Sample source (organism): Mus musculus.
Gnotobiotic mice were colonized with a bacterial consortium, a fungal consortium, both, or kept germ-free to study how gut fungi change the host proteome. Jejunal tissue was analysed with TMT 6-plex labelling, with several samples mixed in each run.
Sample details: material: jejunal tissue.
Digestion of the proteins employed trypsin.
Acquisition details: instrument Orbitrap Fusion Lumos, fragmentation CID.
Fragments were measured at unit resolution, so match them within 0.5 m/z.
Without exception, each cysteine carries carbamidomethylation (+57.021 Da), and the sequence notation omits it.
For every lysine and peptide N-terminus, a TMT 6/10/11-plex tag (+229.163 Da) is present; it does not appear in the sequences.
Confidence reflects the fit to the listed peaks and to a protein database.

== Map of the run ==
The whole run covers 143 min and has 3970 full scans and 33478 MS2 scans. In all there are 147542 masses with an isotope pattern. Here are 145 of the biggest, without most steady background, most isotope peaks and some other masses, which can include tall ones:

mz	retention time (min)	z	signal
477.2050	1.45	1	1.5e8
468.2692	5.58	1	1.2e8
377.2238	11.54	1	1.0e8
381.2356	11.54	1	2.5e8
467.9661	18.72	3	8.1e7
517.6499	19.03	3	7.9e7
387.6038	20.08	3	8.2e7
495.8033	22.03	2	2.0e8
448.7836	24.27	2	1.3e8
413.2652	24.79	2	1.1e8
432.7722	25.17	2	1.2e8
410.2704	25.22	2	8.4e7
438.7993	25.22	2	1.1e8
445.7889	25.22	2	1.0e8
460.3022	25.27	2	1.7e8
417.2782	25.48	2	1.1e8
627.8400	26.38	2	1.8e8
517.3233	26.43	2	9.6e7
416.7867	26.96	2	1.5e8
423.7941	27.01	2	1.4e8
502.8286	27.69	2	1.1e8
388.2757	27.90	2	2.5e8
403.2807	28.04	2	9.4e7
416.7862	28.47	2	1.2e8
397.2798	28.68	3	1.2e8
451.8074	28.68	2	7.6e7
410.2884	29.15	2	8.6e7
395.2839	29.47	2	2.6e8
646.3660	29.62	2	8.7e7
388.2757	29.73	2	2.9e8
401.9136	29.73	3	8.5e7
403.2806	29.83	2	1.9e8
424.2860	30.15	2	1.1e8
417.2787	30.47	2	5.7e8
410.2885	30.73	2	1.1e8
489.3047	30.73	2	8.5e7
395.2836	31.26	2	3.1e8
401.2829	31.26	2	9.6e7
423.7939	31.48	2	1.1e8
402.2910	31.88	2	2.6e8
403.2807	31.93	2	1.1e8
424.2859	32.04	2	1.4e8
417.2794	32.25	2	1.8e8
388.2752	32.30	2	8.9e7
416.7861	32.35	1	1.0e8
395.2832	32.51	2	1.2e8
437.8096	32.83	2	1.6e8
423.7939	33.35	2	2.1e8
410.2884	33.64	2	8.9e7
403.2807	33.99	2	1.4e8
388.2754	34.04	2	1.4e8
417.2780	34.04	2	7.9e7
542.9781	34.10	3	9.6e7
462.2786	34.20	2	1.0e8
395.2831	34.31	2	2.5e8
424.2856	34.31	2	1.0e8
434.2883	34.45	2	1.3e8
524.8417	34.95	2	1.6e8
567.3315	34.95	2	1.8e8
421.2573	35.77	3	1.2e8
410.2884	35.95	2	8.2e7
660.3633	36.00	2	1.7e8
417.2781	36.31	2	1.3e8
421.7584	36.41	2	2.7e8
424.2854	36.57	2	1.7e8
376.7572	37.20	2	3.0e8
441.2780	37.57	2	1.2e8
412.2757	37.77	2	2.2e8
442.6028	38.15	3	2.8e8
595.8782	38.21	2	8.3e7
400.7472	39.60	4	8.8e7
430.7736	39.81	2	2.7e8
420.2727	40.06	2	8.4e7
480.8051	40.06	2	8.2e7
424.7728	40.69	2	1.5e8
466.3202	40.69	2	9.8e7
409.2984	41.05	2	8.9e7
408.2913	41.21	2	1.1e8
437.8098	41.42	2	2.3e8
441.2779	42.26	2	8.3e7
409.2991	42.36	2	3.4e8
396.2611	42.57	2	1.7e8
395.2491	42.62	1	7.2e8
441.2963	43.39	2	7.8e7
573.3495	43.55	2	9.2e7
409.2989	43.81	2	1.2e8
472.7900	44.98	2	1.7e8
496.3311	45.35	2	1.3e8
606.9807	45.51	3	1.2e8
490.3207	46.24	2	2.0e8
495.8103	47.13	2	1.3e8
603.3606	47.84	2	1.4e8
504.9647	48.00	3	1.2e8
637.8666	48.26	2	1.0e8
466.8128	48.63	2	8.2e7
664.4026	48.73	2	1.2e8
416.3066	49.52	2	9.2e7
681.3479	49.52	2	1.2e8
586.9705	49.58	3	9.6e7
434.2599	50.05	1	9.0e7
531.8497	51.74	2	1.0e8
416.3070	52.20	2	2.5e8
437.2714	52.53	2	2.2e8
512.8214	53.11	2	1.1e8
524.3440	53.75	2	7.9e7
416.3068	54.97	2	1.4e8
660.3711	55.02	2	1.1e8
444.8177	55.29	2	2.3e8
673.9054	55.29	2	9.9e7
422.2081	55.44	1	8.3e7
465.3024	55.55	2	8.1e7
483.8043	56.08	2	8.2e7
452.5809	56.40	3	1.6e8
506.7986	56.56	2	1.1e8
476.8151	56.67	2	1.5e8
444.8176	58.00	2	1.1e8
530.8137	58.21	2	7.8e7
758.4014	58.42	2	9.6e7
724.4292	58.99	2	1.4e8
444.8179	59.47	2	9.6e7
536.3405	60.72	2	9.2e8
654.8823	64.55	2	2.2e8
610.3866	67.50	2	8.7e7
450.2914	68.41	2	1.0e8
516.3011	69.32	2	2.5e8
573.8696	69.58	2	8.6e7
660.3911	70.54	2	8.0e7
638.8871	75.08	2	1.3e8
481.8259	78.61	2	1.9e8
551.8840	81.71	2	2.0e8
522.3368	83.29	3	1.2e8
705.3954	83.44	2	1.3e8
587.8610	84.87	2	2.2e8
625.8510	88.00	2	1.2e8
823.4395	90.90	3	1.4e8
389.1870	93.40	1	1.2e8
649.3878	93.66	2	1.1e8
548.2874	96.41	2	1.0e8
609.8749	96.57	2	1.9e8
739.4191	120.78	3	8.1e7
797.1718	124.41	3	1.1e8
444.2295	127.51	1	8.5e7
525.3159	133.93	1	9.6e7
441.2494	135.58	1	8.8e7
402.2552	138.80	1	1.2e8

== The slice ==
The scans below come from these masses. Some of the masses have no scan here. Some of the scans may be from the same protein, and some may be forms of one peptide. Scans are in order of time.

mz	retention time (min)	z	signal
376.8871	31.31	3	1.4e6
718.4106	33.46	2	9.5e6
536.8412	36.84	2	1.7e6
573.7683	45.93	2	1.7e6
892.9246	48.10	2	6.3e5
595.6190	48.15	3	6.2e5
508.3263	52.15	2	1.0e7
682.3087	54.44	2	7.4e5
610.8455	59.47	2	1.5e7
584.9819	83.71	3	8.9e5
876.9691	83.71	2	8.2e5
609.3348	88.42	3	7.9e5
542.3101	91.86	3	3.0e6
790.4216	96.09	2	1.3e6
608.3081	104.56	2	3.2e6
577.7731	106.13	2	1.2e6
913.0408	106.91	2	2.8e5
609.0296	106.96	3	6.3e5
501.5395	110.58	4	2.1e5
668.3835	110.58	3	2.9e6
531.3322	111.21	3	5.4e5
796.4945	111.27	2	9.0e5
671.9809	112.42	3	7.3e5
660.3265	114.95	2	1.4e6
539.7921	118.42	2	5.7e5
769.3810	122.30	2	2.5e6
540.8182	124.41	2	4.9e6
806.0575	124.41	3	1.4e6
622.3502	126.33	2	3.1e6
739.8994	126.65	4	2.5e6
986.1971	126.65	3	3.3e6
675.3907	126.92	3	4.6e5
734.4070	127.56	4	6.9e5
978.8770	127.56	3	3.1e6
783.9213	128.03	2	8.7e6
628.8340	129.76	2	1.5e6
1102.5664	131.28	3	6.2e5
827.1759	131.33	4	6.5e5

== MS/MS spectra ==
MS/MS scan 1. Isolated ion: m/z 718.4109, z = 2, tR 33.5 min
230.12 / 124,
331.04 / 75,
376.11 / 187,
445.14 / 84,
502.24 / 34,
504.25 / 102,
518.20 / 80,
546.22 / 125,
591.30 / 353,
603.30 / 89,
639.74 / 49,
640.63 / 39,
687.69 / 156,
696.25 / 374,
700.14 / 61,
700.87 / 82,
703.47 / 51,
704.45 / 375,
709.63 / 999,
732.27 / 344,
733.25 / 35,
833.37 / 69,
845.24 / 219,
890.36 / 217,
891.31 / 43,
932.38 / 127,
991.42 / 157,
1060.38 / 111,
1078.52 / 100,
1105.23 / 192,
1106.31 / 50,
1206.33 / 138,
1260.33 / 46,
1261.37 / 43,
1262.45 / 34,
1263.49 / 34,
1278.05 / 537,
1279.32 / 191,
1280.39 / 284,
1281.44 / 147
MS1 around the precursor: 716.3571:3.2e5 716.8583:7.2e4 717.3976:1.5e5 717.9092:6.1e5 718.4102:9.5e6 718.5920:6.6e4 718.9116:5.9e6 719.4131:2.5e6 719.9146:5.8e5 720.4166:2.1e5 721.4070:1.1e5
Candidates, best first:
1) TNTGEISQK [secure, 99%]
Peak identities:
m/z 376.11: y1
m/z 504.25: y2
m/z 591.30: y3
m/z 704.45: y4
m/z 833.37: y5
m/z 890.36: y6
m/z 991.42: y7
m/z 331.04: b1
m/z 445.14: b2
m/z 546.22: b3
m/z 603.30: b4
m/z 732.27: b5
m/z 845.24: b6
m/z 932.38: b7
m/z 1060.38: b8
m/z 518.20: a3
m/z 709.63: precursor-18(2+)
m/z 733.25: b5 M+1
m/z 891.31: y6 M+1

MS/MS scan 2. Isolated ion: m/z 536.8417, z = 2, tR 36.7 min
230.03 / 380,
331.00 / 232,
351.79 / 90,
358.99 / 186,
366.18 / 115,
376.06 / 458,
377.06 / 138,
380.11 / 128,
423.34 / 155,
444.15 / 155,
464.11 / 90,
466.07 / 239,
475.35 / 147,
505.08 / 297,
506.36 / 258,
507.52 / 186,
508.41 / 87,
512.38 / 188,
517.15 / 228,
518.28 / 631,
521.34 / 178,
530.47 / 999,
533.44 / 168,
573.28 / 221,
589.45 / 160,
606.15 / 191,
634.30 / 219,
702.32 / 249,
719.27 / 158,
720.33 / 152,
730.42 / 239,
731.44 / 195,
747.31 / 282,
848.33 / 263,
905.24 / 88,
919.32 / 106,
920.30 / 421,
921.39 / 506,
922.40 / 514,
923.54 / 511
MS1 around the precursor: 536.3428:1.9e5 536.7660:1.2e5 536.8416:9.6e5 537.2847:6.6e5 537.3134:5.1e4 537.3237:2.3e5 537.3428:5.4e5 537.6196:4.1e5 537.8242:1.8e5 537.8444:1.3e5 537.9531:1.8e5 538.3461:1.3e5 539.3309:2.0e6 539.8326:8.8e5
Candidates, best first: unknown

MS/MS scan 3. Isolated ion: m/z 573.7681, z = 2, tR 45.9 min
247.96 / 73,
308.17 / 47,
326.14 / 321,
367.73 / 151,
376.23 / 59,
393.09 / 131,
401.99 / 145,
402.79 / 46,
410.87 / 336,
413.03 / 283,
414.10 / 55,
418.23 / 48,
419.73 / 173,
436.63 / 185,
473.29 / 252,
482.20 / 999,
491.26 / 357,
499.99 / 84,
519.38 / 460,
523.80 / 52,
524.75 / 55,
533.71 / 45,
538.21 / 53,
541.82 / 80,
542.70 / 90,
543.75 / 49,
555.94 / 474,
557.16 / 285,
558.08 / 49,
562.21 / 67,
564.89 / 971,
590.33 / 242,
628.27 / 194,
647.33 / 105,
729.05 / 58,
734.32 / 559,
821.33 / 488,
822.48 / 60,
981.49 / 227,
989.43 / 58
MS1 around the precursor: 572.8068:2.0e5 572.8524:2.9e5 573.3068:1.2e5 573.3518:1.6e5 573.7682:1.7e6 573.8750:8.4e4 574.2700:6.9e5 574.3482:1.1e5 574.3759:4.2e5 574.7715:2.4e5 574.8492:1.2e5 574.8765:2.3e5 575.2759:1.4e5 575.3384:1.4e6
Candidates, best first:
1) STTAGSSCF [secure, 99%]
Peak identities:
m/z 326.14: y2
m/z 413.03: y3
m/z 499.99: y4
m/z 557.16: y5
m/z 628.27: y6
m/z 418.23: b2
m/z 519.38: b3
m/z 590.33: b4
m/z 647.33: b5
m/z 734.32: b6
m/z 821.33: b7
m/z 981.49: b8
m/z 308.17: y2-18
m/z 491.26: a3
m/z 564.89: precursor-18(2+)
m/z 414.10: y3 M+1
m/z 558.08: y5 M+1
m/z 822.48: b7 M+1

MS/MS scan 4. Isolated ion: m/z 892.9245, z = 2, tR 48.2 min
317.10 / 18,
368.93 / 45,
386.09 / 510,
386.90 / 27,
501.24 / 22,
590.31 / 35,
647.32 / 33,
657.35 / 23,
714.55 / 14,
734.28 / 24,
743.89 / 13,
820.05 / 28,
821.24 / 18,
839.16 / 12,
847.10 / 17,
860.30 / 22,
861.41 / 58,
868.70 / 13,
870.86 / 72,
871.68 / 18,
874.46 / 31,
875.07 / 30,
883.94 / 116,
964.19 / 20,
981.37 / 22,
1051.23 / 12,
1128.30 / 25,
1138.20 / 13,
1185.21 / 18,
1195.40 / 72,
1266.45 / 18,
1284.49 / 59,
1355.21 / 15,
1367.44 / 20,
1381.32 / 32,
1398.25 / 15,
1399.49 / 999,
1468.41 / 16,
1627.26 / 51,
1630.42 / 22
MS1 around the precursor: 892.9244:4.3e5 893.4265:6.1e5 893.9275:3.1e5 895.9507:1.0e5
Compared with scan 3, this peptide measures about 638.31 Da heavier. The peaks in common include scan 3's b4, b5, b6 and b8. Moved by the same mass: scan 3's y5 to 1195.40 (y11 here).
Candidates, best first:
1) STTAGSSCFGVDPNR [secure, 99%]
Peak identities:
m/z 386.09: y3
m/z 657.35: y6
m/z 1195.40: y11
m/z 1367.44: y13
m/z 317.10: b1
m/z 590.31: b4
m/z 647.32: b5
m/z 734.28: b6
m/z 981.37: b8
m/z 1128.30: b9
m/z 1284.49: b11
m/z 1399.49: b12
m/z 1381.32: b12-18
m/z 883.94: precursor-18(2+)
m/z 386.90: y3 M+1

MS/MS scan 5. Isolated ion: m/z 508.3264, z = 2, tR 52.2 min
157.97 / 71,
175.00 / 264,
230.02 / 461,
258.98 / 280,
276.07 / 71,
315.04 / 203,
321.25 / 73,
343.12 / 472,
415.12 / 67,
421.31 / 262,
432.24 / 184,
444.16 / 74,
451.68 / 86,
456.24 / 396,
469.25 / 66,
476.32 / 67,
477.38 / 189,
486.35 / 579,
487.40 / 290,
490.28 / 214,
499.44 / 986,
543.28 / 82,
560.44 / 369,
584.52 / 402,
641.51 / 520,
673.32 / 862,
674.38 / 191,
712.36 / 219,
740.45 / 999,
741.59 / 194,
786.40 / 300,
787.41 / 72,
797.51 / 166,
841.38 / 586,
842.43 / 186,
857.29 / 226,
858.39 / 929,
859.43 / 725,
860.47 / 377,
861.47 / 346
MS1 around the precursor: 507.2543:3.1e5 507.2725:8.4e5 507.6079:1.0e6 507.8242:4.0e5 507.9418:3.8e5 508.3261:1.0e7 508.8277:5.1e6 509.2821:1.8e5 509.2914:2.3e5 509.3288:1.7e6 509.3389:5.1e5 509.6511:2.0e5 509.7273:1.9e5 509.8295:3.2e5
Candidates, best first:
1) LIQGVTR [secure, 99%]
Peak identities:
m/z 175.00: y1
m/z 276.07: y2
m/z 432.24: y4
m/z 560.44: y5
m/z 673.32: y6
m/z 343.12: b1
m/z 456.24: b2
m/z 584.52: b3
m/z 641.51: b4
m/z 740.45: b5
m/z 841.38: b6
m/z 157.97: y1-17
m/z 258.98: y2-17
m/z 415.12: y4-17
m/z 543.28: y5-17
m/z 315.04: a1
m/z 712.36: a5
m/z 499.44: precursor-18(2+)
m/z 674.38: y6 M+1
m/z 741.59: b5 M+1
m/z 842.43: b6 M+1

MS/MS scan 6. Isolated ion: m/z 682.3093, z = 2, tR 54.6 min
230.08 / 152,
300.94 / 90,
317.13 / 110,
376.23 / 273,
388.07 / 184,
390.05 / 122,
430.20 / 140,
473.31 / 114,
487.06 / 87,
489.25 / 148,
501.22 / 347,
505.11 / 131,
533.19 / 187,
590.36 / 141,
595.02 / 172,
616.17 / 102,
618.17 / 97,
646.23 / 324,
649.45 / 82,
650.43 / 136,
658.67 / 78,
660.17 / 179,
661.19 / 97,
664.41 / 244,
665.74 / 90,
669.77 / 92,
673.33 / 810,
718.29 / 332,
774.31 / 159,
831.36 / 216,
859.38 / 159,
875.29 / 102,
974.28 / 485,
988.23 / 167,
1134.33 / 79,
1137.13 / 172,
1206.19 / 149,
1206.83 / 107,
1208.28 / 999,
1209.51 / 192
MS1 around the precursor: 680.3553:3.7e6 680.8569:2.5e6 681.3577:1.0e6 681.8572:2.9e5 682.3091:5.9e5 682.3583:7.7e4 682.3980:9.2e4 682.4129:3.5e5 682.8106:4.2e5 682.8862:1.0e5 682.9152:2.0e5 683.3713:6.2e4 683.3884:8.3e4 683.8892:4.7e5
Candidates, best first:
1) EGAEGWDYAH [secure, 99%]
Peak identities:
m/z 390.05: y3
m/z 505.11: y4
m/z 616.17: b4
m/z 859.38: b6
m/z 974.28: b7
m/z 1208.28: b9
m/z 388.07: a2
m/z 831.36: a6
m/z 487.06: b3 or y4-18
m/z 673.33: precursor-18(2+)

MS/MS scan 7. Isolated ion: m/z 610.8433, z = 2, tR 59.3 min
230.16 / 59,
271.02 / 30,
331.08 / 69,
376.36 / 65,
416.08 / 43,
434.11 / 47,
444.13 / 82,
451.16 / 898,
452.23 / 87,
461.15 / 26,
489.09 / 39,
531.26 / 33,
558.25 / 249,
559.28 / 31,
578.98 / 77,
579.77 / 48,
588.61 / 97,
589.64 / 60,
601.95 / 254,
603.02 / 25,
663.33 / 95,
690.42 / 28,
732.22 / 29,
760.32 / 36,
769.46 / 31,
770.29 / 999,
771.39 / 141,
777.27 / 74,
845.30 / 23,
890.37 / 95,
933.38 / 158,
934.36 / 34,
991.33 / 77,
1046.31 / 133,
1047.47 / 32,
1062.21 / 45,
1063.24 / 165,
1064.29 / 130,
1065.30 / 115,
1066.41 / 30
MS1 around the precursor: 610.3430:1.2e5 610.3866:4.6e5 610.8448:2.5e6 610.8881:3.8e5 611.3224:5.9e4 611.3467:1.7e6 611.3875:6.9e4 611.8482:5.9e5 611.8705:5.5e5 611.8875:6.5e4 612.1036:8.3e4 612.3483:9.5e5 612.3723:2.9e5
Candidates, best first:
1) TLNPDYIR [secure, 99%]
Peak identities:
m/z 451.16: y3
m/z 663.33: y5
m/z 777.27: y6
m/z 890.37: y7
m/z 331.08: b1
m/z 444.13: b2
m/z 558.25: b3
m/z 770.29: b5
m/z 933.38: b6
m/z 271.02: y2-17
m/z 434.11: y3-17
m/z 760.32: y6-17
m/z 416.08: a2
m/z 601.95: precursor-18(2+)
m/z 452.23: y3 M+1
m/z 559.28: b3 M+1
m/z 771.39: b5 M+1
m/z 934.36: b6 M+1

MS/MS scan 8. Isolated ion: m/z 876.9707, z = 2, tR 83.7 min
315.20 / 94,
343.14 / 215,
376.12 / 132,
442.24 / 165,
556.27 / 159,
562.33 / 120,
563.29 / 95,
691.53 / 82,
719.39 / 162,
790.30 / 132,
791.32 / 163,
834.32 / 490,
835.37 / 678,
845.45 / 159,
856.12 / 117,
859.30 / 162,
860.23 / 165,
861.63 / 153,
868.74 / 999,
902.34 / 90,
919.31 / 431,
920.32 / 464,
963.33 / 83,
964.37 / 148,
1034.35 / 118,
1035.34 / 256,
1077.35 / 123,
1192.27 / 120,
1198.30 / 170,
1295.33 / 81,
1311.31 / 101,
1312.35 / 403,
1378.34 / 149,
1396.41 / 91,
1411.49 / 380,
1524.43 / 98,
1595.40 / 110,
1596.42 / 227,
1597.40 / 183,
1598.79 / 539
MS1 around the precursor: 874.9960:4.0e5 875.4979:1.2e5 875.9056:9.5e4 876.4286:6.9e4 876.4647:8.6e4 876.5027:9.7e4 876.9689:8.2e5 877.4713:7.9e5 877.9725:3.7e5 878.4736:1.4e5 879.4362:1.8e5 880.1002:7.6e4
Candidates, best first:
1) LVNYDENNWK [secure, 99%]
Peak identities:
m/z 376.12: y1
m/z 562.33: y2
m/z 790.30: y4
m/z 919.31: y5
m/z 1034.35: y6
m/z 343.14: b1
m/z 442.24: b2
m/z 556.27: b3
m/z 719.39: b4
m/z 834.32: b5
m/z 963.33: b6
m/z 1077.35: b7
m/z 902.34: y5-17
m/z 315.20: a1
m/z 868.74: precursor-17(2+)

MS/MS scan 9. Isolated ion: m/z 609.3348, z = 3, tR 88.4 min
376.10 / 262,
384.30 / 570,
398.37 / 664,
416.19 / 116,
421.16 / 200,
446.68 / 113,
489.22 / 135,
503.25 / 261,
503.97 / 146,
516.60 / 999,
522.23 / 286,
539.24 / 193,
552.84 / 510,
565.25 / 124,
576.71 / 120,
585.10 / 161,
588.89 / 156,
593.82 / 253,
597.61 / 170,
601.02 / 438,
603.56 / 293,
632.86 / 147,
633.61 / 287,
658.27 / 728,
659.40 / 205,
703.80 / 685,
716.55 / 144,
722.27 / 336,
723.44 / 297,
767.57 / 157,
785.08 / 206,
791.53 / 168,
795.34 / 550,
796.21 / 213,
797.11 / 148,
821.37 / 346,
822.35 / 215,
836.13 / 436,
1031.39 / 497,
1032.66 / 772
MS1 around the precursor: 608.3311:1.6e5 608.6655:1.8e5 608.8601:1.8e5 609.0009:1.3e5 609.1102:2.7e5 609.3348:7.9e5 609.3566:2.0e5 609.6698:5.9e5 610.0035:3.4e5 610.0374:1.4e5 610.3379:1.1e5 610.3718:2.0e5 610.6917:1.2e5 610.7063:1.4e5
Candidates, best first:
1) SNVAGHPLVWDFVR [secure, 99%]
Peak identities:
m/z 421.16: y3
m/z 722.27: y5
m/z 821.37: y6
m/z 1031.39: y8
m/z 516.60: y8(2+)
m/z 585.10: y9(2+)
m/z 658.27: b5
m/z 795.34: b6
m/z 398.37: b6(2+)
m/z 446.68: b7(2+)
m/z 503.25: b8(2+)
m/z 552.84: b9(2+)
m/z 703.80: b11(2+)
m/z 603.56: precursor-18(3+)
m/z 659.40: b5 M+1
m/z 796.21: b6 M+1
m/z 822.35: y6 M+1

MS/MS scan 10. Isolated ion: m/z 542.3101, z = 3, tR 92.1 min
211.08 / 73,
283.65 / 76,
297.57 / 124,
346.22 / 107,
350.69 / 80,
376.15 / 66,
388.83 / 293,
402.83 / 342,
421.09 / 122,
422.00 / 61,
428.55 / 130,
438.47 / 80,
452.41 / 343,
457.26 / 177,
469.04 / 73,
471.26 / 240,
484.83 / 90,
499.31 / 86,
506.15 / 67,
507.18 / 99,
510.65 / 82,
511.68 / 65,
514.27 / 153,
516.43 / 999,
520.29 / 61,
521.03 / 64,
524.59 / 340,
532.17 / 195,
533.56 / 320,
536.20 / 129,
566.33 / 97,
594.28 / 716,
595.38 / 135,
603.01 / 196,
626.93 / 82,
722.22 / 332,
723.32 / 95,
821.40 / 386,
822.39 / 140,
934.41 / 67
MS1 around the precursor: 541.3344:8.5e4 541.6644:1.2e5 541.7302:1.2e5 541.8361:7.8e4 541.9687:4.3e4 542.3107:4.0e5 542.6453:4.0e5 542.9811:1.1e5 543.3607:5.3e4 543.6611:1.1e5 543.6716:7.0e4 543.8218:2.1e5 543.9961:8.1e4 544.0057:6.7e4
Against scan 9, this peptide measures about 201.07 Da lighter. Shared peaks include scan 9's y3, y5, y6 and y8(2+). Moved by the same mass, divided by the ion's charge: scan 9's b5 to 457.26 (b3 here), b6 to 594.28 (b4 here), b6(2+) to 297.57 (b4(2+) here), b7(2+) to 346.22 (b5(2+) here), b8(2+) to 402.83 (b6(2+) here).
Candidates, best first:
1) VAGHPLVWDFVR [secure, 99%]
Peak identities:
m/z 421.09: y3
m/z 211.08: y3(2+)
m/z 536.20: y4
m/z 722.22: y5
m/z 821.40: y6
m/z 934.41: y7
m/z 516.43: y8(2+)
m/z 457.26: b3
m/z 594.28: b4
m/z 297.57: b4(2+)
m/z 346.22: b5(2+)
m/z 402.83: b6(2+)
m/z 452.41: b7(2+)
m/z 603.01: b9(2+)
m/z 507.18: y8-18(2+)
m/z 566.33: a4
m/z 595.38: b4 M+1
m/z 723.32: y5 M+1
m/z 822.39: y6 M+1

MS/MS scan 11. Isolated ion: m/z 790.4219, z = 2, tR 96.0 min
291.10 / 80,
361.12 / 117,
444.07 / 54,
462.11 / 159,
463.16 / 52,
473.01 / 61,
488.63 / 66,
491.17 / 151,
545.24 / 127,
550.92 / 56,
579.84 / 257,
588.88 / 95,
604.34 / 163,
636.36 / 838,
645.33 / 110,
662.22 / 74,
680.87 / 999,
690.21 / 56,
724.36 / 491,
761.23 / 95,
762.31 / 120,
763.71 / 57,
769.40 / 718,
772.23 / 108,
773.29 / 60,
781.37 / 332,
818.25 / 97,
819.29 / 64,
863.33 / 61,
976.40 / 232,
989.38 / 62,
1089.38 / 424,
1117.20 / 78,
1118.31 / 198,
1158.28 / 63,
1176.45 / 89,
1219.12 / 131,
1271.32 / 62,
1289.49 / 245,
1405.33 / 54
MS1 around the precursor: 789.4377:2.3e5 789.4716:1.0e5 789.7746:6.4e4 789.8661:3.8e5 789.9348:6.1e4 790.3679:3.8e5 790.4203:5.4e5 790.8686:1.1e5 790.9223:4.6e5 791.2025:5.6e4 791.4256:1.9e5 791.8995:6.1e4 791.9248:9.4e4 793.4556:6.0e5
Candidates, best first:
1) QDTTSTIISIASN [secure, 99%]
Peak identities:
m/z 291.10: y3
m/z 491.17: y5
m/z 604.34: y6
m/z 818.25: y8
m/z 762.31: b5
m/z 863.33: b6
m/z 976.40: b7
m/z 1089.38: b8
m/z 1176.45: b9
m/z 1289.49: b10
m/z 989.38: y10-17
m/z 781.37: precursor-18(2+)
m/z 819.29: y8 M+1

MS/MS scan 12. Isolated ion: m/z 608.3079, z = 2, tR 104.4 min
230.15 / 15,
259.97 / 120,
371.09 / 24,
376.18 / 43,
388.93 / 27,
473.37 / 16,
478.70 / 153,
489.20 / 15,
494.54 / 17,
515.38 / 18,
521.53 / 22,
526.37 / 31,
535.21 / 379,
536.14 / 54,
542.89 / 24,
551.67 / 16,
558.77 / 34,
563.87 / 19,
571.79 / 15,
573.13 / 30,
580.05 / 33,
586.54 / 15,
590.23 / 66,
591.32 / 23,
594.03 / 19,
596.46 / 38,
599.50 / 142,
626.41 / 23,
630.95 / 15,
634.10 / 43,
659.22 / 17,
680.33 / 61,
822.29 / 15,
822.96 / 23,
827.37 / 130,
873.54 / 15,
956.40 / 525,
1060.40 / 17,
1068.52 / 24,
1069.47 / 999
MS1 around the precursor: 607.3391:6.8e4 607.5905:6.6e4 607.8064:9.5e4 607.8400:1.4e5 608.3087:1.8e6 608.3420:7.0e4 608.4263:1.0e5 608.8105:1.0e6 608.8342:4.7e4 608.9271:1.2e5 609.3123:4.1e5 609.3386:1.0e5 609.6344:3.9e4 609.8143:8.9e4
Candidates, best first:
1) FSSEFELQ [secure, 99%]
Peak identities:
m/z 259.97: y2
m/z 680.33: b4
m/z 827.37: b5
m/z 956.40: b6
m/z 1069.47: b7
m/z 371.09: y3-18
m/z 599.50: precursor-18(2+)

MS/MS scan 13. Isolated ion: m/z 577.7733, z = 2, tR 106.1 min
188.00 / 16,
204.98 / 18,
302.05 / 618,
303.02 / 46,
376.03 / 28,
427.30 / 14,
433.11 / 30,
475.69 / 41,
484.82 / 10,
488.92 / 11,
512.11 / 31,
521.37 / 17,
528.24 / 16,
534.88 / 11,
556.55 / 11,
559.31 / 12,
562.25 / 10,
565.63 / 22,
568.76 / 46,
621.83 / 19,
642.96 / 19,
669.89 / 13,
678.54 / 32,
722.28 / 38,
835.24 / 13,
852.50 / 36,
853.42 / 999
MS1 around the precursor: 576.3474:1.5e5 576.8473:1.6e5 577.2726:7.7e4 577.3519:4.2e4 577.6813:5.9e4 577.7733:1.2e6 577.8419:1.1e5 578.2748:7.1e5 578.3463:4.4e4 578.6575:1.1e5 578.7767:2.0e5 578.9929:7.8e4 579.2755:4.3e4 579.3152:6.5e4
Candidates, best first:
1) EAEYMPW [secure, 98%]
Peak identities:
m/z 302.05: y2
m/z 433.11: y3
m/z 722.28: b4
m/z 853.42: b5
m/z 568.76: precursor-18(2+)

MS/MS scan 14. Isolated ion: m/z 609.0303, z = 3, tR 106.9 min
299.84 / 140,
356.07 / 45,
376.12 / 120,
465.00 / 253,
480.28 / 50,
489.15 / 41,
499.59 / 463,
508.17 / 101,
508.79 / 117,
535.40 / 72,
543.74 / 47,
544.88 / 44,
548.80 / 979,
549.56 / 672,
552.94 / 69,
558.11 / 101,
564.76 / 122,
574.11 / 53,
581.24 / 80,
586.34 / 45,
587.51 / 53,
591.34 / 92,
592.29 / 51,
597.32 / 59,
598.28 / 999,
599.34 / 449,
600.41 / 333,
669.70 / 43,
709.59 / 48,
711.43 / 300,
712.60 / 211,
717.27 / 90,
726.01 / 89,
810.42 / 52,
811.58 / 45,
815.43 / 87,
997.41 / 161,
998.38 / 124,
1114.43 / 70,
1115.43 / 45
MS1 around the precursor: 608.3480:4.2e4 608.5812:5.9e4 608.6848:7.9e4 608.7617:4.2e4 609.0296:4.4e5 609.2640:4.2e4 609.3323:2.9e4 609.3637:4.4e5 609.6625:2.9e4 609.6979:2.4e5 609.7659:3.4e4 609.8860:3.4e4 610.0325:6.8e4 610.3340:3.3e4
Candidates, best first:
1) QLQTDLSVIPVINR [probable, 85%]
Peak identities:
m/z 598.28: y5
m/z 299.84: y5(2+)
m/z 711.43: y6
m/z 810.42: y7
m/z 815.43: b5
m/z 465.00: b6(2+)
m/z 508.17: b7(2+)
m/z 558.11: b8(2+)
m/z 499.59: b7-18(2+)
m/z 548.80: b8-18(2+)
m/z 581.24: b3-18 or y5-17

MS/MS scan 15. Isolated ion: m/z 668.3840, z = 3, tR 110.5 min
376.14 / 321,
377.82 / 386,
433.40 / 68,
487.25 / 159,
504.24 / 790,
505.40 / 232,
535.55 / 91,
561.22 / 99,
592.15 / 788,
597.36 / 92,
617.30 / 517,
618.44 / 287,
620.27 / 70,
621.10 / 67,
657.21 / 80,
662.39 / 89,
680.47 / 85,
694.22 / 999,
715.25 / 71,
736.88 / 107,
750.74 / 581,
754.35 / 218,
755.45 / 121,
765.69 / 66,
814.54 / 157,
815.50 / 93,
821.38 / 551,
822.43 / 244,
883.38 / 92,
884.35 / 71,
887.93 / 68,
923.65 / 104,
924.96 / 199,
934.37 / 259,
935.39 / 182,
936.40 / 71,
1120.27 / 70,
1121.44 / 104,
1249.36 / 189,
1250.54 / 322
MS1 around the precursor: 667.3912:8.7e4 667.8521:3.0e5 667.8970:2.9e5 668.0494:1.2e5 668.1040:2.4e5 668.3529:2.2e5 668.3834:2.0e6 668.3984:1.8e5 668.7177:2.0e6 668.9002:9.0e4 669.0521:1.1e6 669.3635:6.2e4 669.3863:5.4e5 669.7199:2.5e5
Candidates, best first:
1) TVYLDLWEHLQK [secure, 99%]
Peak identities:
m/z 376.14: y1
m/z 504.24: y2
m/z 617.30: y3
m/z 754.35: y4
m/z 377.82: y4(2+)
m/z 883.38: y5
m/z 535.55: y6(2+)
m/z 592.15: y7(2+)
m/z 821.38: b5
m/z 934.37: b6
m/z 561.22: b7(2+)
m/z 694.22: b9(2+)
m/z 750.74: b10(2+)
m/z 814.54: b11(2+)
m/z 487.25: y2-17
m/z 662.39: precursor-18(3+)
m/z 505.40: y2 M+1
m/z 755.45: y4 M+1
m/z 822.43: b5 M+1
m/z 935.39: b6 M+1

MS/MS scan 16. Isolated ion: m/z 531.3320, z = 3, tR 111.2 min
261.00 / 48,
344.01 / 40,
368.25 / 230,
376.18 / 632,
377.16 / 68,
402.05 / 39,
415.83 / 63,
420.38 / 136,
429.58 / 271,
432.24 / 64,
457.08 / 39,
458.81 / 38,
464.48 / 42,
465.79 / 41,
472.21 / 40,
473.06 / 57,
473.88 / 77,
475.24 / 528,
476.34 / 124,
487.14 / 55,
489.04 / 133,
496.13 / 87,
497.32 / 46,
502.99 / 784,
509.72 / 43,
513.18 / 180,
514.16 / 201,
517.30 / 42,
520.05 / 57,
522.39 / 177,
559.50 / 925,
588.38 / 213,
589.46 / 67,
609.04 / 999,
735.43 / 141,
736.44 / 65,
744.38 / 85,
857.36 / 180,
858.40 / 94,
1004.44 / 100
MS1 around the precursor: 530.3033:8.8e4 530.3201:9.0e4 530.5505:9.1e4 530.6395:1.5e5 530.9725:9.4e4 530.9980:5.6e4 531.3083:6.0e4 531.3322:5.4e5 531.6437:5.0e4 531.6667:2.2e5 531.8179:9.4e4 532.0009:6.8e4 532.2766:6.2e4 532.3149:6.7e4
Candidates, best first:
1) ALDNTLFLVK [secure, 99%]
Peak identities:
m/z 376.18: y1
m/z 475.24: y2
m/z 588.38: y3
m/z 735.43: y4
m/z 368.25: y4(2+)
m/z 744.38: b5
m/z 857.36: b6
m/z 429.58: b6(2+)
m/z 1004.44: b7
m/z 502.99: b7(2+)
m/z 559.50: b8(2+)
m/z 609.04: b9(2+)
m/z 420.38: b6-18(2+)
m/z 377.16: y1 M+1
m/z 476.34: y2 M+1
m/z 589.46: y3 M+1
m/z 736.44: y4 M+1
m/z 858.40: b6 M+1

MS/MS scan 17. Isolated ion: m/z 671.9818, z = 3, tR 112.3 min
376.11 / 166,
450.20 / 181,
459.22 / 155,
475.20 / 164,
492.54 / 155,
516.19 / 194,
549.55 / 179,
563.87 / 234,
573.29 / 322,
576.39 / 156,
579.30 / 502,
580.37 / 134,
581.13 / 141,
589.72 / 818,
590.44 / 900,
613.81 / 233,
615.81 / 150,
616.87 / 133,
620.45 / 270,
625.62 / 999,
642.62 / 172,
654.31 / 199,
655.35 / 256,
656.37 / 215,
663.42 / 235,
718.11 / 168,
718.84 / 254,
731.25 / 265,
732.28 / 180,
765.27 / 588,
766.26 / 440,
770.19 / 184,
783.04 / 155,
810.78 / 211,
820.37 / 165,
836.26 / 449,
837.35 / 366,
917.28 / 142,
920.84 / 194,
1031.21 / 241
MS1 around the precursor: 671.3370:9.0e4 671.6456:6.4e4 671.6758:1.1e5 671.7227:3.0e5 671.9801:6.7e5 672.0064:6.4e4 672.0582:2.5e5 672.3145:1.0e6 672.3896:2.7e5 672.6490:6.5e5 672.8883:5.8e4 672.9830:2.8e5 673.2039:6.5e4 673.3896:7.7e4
Candidates, best first:
1) GGEEEWNFAWEQFR [secure, 99%]
Peak identities:
m/z 450.20: y3
m/z 579.30: y4
m/z 765.27: y5
m/z 836.26: y6
m/z 731.25: b5
m/z 917.28: b6
m/z 516.19: b7(2+)
m/z 589.72: b8(2+)
m/z 625.62: b9(2+)
m/z 783.04: b11(2+)
m/z 920.84: b13(2+)
m/z 580.37: y4 M+1

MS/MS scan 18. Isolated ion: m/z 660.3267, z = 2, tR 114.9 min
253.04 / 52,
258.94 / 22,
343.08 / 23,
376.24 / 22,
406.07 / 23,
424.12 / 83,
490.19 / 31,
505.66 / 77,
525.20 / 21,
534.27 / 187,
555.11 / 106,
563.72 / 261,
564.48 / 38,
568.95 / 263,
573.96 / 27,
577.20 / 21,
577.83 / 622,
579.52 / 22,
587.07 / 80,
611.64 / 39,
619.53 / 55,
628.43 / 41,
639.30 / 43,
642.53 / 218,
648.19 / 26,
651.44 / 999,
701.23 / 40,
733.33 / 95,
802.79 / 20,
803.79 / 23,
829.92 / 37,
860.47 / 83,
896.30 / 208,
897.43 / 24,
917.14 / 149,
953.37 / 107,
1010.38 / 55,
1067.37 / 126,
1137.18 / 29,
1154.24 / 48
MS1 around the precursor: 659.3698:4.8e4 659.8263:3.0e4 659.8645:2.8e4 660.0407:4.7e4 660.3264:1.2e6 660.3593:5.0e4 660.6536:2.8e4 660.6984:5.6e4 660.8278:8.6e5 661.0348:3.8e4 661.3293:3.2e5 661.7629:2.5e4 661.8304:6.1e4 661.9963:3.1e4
Candidates, best first:
1) LFENYGGGSF [secure, 99%]
Peak identities:
m/z 253.04: y2
m/z 424.12: y5
m/z 587.07: y6
m/z 701.23: y7
m/z 343.08: b1
m/z 490.19: b2
m/z 733.33: b4
m/z 896.30: b5
m/z 953.37: b6
m/z 1010.38: b7
m/z 1067.37: b8
m/z 406.07: y5-18
m/z 651.44: precursor-18(2+)
m/z 897.43: b5 M+1

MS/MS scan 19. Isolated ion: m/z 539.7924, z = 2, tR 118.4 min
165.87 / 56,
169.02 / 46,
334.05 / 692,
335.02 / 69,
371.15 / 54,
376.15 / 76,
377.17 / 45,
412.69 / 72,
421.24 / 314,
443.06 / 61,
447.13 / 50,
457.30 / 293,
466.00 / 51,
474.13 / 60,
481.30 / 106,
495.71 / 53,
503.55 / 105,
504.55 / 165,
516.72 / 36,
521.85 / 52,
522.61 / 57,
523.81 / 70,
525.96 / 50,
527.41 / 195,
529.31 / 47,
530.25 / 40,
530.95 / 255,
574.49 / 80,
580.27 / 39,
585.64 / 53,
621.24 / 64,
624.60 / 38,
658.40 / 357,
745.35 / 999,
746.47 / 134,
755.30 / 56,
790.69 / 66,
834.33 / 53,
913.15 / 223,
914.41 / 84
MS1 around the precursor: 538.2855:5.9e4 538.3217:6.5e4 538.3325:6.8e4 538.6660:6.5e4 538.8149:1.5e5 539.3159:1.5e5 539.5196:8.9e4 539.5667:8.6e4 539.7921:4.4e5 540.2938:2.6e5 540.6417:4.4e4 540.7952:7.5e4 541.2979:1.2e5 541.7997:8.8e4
Candidates, best first:
1) EWISPAF [favoured, 80%]
Peak identities:
m/z 165.87: y1
m/z 334.05: y3
m/z 421.24: y4
m/z 658.40: b3
m/z 745.35: b4
m/z 913.15: b6
m/z 527.41: b2-18
m/z 530.95: precursor-18(2+)
m/z 746.47: b4 M+1

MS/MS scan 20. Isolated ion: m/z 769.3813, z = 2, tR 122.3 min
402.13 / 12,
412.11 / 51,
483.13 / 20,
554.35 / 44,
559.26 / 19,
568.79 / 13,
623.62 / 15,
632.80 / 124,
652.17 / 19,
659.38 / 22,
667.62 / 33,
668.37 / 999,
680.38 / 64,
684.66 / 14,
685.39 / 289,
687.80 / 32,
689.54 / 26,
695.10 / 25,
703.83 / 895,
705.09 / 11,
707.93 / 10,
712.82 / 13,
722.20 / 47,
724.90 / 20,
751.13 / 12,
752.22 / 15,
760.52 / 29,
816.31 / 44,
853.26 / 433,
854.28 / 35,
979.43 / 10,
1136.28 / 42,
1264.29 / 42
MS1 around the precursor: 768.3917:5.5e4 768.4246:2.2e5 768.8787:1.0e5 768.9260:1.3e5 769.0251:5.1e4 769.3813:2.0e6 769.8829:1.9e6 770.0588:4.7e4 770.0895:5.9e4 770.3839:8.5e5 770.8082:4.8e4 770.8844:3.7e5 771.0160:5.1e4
Against scan 13, this peptide measures about 383.22 Da heavier. Shared peaks include that scan's b4 and b5. Moved by the same mass: scan 13's y2 to 685.39 (y6 here), y3 to 816.31 (y7 here).
Candidates, best first:
1) EAEYMPWQAAL [secure, 99%]
Peak identities:
m/z 685.39: y6
m/z 816.31: y7
m/z 722.20: b4
m/z 853.26: b5
m/z 1136.28: b7
m/z 1264.29: b8
m/z 632.80: b8(2+)
m/z 412.11: b2-18
m/z 854.28: b5 M+1

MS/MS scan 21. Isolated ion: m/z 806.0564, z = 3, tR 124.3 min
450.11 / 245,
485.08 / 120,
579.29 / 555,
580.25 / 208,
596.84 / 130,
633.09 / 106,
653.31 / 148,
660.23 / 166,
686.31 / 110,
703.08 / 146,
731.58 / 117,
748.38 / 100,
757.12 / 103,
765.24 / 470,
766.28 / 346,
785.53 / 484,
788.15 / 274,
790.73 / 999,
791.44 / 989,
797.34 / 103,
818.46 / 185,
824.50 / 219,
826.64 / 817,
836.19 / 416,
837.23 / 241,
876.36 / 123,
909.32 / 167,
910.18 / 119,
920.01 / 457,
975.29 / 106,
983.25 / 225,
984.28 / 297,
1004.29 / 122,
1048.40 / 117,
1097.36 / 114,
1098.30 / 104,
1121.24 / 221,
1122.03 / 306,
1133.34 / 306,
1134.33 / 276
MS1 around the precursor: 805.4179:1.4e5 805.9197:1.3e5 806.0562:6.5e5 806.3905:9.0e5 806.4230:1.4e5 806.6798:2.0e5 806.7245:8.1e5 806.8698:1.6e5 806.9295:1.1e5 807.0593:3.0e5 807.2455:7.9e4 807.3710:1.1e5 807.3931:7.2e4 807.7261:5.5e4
Against scan 17, this peptide measures about 402.22 Da heavier. Recurring here: that scan's y3, y4, y5 and y6. Moved by the same mass, divided by the ion's charge: that scan's b5 to 1133.34 (b9 here), b8(2+) to 790.73 (b12(2+) here), b9(2+) to 826.64 (b13(2+) here), b11(2+) to 984.28 (b15(2+) here).
Candidates, best first:
1) AIAFGGEEEWNFAWEQFR [secure, 99%]
Peak identities:
m/z 450.11: y3
m/z 579.29: y4
m/z 765.24: y5
m/z 836.19: y6
m/z 983.25: y7
m/z 1097.36: y8
m/z 485.08: b3
m/z 1004.29: b8
m/z 1133.34: b9
m/z 660.23: b10(2+)
m/z 790.73: b12(2+)
m/z 826.64: b13(2+)
m/z 984.28: b15(2+)
m/z 1121.24: b17(2+)
m/z 580.25: y4 M+1
m/z 837.23: y6 M+1
m/z 1134.33: b9 M+1

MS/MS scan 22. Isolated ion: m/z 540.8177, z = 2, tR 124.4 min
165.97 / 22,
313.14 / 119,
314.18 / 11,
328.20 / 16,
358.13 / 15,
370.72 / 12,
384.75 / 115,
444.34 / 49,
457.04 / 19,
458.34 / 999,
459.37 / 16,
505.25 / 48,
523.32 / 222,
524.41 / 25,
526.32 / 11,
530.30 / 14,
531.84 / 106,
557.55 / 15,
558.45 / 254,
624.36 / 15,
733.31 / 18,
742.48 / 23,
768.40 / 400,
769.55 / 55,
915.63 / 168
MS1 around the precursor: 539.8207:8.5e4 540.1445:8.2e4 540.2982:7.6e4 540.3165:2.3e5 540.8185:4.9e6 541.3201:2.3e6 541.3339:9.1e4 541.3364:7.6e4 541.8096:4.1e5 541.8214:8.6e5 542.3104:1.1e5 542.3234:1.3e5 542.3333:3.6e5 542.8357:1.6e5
Candidates, best first:
1) QVTPLFF [secure, 98%]
Peak identities:
m/z 165.97: y1
m/z 313.14: y2
m/z 523.32: y4
m/z 558.45: b3
m/z 768.40: b5
m/z 915.63: b6
m/z 505.25: y4-18
m/z 531.84: precursor-18(2+)
m/z 524.41: y4 M+1
m/z 769.55: b5 M+1

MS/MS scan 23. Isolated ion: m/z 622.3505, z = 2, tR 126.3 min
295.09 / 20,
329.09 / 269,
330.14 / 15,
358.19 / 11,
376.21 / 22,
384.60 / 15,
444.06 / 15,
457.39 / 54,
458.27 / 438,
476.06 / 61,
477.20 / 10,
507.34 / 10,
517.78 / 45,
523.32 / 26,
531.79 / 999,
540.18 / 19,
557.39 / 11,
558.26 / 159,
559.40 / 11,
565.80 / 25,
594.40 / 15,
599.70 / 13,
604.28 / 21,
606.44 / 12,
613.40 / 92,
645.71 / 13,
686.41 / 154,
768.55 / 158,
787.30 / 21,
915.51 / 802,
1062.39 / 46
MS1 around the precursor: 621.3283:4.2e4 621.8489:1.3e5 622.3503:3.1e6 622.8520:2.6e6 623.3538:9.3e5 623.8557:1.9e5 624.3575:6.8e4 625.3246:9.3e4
Relative to scan 22, the neutral mass is about 163.07 Da heavier. Recurring here: that scan's b3, b5 and b6. Shifted by that mass: that scan's y1 to 329.09 (y2 here), y2 to 476.06 (y3 here), y4 to 686.41 (y5 here).
Candidates, best first:
1) QVTPLFFY [secure, 99%]
Peak identities:
m/z 329.09: y2
m/z 476.06: y3
m/z 686.41: y5
m/z 787.30: y6
m/z 457.39: b2
m/z 558.26: b3
m/z 768.55: b5
m/z 915.51: b6
m/z 1062.39: b7
m/z 458.27: y3-18
m/z 613.40: precursor-18(2+)
m/z 477.20: y3 M+1
m/z 559.40: b3 M+1

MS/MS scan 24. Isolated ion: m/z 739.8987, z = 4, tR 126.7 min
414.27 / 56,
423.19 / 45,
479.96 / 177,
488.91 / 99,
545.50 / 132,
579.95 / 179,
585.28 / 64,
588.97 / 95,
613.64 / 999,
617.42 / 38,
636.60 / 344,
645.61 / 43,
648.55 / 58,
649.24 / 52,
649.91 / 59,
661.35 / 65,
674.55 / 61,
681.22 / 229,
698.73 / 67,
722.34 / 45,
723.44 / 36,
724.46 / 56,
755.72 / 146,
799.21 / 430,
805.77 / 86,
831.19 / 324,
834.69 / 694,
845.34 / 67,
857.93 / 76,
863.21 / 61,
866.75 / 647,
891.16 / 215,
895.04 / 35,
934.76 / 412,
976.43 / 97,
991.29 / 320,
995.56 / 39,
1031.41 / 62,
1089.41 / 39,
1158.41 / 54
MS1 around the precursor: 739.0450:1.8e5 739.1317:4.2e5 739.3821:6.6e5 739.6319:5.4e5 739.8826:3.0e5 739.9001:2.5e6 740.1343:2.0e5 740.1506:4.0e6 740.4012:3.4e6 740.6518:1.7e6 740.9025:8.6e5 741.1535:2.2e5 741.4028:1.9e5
Candidates, best first:
1) QDTTSTIISIASNVAGHPLVWDFVR [secure, 99%]
Peak identities:
m/z 722.34: y5
m/z 1031.41: y8
m/z 613.64: y10(2+)
m/z 799.21: y14(2+)
m/z 834.69: y15(2+)
m/z 891.16: y16(2+)
m/z 934.76: y17(2+)
m/z 991.29: y18(2+)
m/z 863.21: b6
m/z 976.43: b7
m/z 488.91: b7(2+)
m/z 545.50: b8(2+)
m/z 724.46: b12(2+)
m/z 831.19: b14(2+)
m/z 866.75: b15(2+)
m/z 895.04: b16(2+)
m/z 845.34: b6-18
m/z 588.97: b9(2+) or y16-17(3+)
m/z 755.72: y13(2+) or y21-18(3+)

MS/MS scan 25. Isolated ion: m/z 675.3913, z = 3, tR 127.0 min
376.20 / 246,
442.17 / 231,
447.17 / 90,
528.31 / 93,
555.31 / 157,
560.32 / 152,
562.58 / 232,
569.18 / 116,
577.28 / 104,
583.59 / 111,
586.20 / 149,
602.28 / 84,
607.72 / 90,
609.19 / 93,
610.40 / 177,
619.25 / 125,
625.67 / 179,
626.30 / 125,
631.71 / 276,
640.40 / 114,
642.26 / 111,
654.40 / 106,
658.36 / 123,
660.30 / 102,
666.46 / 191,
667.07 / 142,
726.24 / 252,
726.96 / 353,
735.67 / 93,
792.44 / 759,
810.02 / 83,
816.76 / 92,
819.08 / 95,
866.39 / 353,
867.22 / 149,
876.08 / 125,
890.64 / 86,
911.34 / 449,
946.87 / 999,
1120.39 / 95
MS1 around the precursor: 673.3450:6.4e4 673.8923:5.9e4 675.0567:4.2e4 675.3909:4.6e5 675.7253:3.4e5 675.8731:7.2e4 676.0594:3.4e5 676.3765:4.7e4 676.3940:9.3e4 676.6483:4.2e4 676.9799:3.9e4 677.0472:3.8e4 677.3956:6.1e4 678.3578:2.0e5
Candidates, best first:
1) LQNQLQTDLSVIPVIN [uncertain, 60%]
Peak identities:
m/z 442.17: y4
m/z 555.31: y5
m/z 654.40: y6
m/z 586.20: b8(2+)
m/z 642.26: b9(2+)
m/z 735.67: b11(2+)
m/z 792.44: b12(2+)
m/z 946.87: b15(2+)

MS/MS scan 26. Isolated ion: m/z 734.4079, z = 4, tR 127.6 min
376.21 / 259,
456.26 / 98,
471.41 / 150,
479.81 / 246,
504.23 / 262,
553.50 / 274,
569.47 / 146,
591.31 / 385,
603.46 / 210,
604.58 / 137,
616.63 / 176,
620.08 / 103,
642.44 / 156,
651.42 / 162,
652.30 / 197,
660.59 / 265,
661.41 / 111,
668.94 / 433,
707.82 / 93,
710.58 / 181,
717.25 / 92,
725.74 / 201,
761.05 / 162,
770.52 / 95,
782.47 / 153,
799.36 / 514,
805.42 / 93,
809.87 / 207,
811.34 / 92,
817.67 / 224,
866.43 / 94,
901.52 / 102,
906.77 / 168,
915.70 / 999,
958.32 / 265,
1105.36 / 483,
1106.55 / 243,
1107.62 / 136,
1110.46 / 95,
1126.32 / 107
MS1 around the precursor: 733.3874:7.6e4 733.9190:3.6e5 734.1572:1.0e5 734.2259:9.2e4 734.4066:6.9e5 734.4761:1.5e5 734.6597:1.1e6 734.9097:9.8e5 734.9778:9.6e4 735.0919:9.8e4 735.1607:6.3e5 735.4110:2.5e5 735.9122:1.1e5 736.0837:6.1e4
Against scan 1, this peptide measures about 1498.80 Da heavier. The peaks in common include that scan's y1, y2 and y3.
Candidates, best first:
1) WILQMGFPVITVNTNTGEISQK [secure, 99%]
Peak identities:
m/z 376.21: y1
m/z 504.23: y2
m/z 591.31: y3
m/z 710.58: y11(2+)
m/z 761.05: y12(2+)
m/z 817.67: y13(2+)
m/z 642.44: b3
m/z 770.52: b4
m/z 901.52: b5
m/z 958.32: b6
m/z 553.50: y8(2+) or b7(2+)
m/z 915.70: y15(2+) or b14(2+)
m/z 1105.36: y8 or b7

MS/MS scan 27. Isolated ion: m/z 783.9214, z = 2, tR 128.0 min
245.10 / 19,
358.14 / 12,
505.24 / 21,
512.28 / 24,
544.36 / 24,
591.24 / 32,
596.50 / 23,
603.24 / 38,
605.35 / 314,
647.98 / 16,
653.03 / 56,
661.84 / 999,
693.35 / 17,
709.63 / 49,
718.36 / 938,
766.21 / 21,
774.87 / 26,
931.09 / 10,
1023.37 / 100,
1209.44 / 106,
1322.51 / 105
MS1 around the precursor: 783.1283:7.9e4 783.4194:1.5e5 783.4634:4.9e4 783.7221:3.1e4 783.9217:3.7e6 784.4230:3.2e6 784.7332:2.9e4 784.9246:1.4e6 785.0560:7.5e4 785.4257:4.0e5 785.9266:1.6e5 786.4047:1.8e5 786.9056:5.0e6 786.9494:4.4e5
Candidates, best first:
1) FQTSSNEWILL [probable, 90%]
Peak identities:
m/z 245.10: y2
m/z 358.14: y3
m/z 544.36: y4
m/z 505.24: b2
m/z 693.35: b4
m/z 1023.37: b7
m/z 1209.44: b8
m/z 1322.51: b9
m/z 774.87: precursor-18(2+)

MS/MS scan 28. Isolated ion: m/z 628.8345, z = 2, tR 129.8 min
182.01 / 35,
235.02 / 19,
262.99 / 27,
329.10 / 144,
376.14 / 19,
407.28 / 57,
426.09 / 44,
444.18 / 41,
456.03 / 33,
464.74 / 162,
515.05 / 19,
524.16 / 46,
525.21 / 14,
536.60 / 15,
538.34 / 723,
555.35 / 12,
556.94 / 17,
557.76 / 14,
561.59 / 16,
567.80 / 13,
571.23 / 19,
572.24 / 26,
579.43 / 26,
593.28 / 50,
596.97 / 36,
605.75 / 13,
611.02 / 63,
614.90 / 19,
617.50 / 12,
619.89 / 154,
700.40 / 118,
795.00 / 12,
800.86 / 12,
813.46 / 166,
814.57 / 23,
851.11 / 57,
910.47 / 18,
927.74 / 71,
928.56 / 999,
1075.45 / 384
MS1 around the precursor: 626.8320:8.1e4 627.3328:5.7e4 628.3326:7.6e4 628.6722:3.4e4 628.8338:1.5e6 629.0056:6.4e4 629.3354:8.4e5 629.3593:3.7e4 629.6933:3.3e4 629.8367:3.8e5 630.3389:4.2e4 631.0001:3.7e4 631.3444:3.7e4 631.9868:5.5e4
Candidates, best first:
1) LLDELDFY [secure, 99%]
Peak identities:
m/z 182.01: y1
m/z 329.10: y2
m/z 444.18: y3
m/z 700.40: b4
m/z 813.46: b5
m/z 928.56: b6
m/z 1075.45: b7
m/z 426.09: y3-18
m/z 619.89: precursor-18(2+)
m/z 814.57: b5 M+1

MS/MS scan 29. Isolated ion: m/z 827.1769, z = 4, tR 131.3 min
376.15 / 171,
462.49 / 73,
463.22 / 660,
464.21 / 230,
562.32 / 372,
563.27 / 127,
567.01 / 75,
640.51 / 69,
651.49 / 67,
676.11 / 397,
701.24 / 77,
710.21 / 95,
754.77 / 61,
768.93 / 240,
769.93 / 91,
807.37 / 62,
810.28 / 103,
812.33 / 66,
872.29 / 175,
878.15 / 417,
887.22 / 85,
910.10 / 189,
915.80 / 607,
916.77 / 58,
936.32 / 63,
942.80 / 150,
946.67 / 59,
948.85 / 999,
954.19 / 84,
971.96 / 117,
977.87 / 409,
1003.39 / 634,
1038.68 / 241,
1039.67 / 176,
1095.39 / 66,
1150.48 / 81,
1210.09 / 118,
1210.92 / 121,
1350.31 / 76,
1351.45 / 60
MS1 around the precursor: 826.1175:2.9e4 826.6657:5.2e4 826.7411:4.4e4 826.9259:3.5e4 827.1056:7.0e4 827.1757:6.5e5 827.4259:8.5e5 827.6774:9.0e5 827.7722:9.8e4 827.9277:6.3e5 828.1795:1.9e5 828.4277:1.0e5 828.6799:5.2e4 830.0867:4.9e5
Candidates, best first:
1) YNNWETIEAWIQQVANDNPDLVSK [probable, 90%]
Peak identities:
m/z 376.15: y1
m/z 463.22: y2
m/z 562.32: y3
m/z 887.22: y6
m/z 651.49: y10(2+)
m/z 807.37: b4
m/z 936.32: b5
m/z 1150.48: b7
m/z 768.93: b10(2+)
m/z 1003.39: b14(2+)
m/z 1038.68: b15(2+)
m/z 1095.39: b16(2+)
m/z 1210.09: b18(2+)
m/z 464.21: y2 M+1
m/z 563.27: y3 M+1

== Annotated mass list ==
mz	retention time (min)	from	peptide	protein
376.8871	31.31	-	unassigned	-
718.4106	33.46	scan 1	TNTGEISQK	Anpep
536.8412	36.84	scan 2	unassigned	-
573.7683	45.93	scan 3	STTAGSSCF	Cpb1
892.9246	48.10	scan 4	STTAGSSCFGVDPNR	Cpb1
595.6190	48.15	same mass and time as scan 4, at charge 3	STTAGSSCFGVDPNR	Cpb1
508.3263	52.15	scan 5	LIQGVTR	Anpep
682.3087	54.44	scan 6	EGAEGWDYAH	Chdh
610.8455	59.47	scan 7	TLNPDYIR	Anpep
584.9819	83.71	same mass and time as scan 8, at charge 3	LVNYDENNWK	Anpep
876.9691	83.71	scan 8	LVNYDENNWK	Anpep
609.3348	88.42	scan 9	SNVAGHPLVWDFVR	Anpep
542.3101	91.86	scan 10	VAGHPLVWDFVR	Anpep
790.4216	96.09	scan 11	QDTTSTIISIASN	Anpep
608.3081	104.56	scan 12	FSSEFELQ	Anpep
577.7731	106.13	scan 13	EAEYMPW	Anpep
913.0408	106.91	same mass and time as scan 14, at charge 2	QLQTDLSVIPVINR	Anpep
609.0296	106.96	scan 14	QLQTDLSVIPVINR	Anpep
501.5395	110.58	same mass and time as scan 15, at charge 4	TVYLDLWEHLQK	Anpep
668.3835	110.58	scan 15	TVYLDLWEHLQK	Anpep
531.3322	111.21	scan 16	ALDNTLFLVK	Anpep
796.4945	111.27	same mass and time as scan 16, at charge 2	ALDNTLFLVK	Anpep
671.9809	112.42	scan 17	GGEEEWNFAWEQFR	Anpep
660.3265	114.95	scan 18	LFENYGGGSF	Anpep
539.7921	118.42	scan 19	EWISPAF (uncertain)	Cpb1 (or a close relative), if the peptide is right
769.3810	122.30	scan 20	EAEYMPWQAAL	Anpep
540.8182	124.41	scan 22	QVTPLFF	Anpep
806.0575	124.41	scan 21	AIAFGGEEEWNFAWEQFR	Anpep
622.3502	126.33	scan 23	QVTPLFFY	Anpep
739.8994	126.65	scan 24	QDTTSTIISIASNVAGHPLVWDFVR	Anpep
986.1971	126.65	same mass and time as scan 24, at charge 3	QDTTSTIISIASNVAGHPLVWDFVR	Anpep
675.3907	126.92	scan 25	LQNQLQTDLSVIPVIN (uncertain)	Anpep, if the peptide is right
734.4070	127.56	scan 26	WILQMGFPVITVNTNTGEISQK	Anpep
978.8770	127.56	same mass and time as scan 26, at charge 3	WILQMGFPVITVNTNTGEISQK	Anpep
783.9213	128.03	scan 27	FQTSSNEWILL	Anpep
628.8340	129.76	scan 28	LLDELDFY	Cpb1
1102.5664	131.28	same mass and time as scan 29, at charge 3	YNNWETIEAWIQQVANDNPDLVSK	Cpb1
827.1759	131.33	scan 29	YNNWETIEAWIQQVANDNPDLVSK	Cpb1

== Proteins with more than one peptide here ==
- Scans 1, 5, 7, 8, 9, 10, 11, 12, 13, 14, 15, 16, 17, 18, 20, 21, 22, 23, 24, 26 and 27: 21 peptides of Aminopeptidase N (Anpep, P97449). These scans cover residues 511-522, 543-564, 611-621, 630-639, 644-657, 678-698, 724-731, 799-816, 847-854, 856-880, 886-895, 900-906 and 908-915 of its 966 residues. Scan 25 may belong here too.
- Scans 3, 4, 28 and 29: 4 peptides of Carboxypeptidase B (Cpb1, B2RS76). These scans cover residues 117-140, 204-211 and 236-250 of its 415 residues. Scan 19 may belong here too.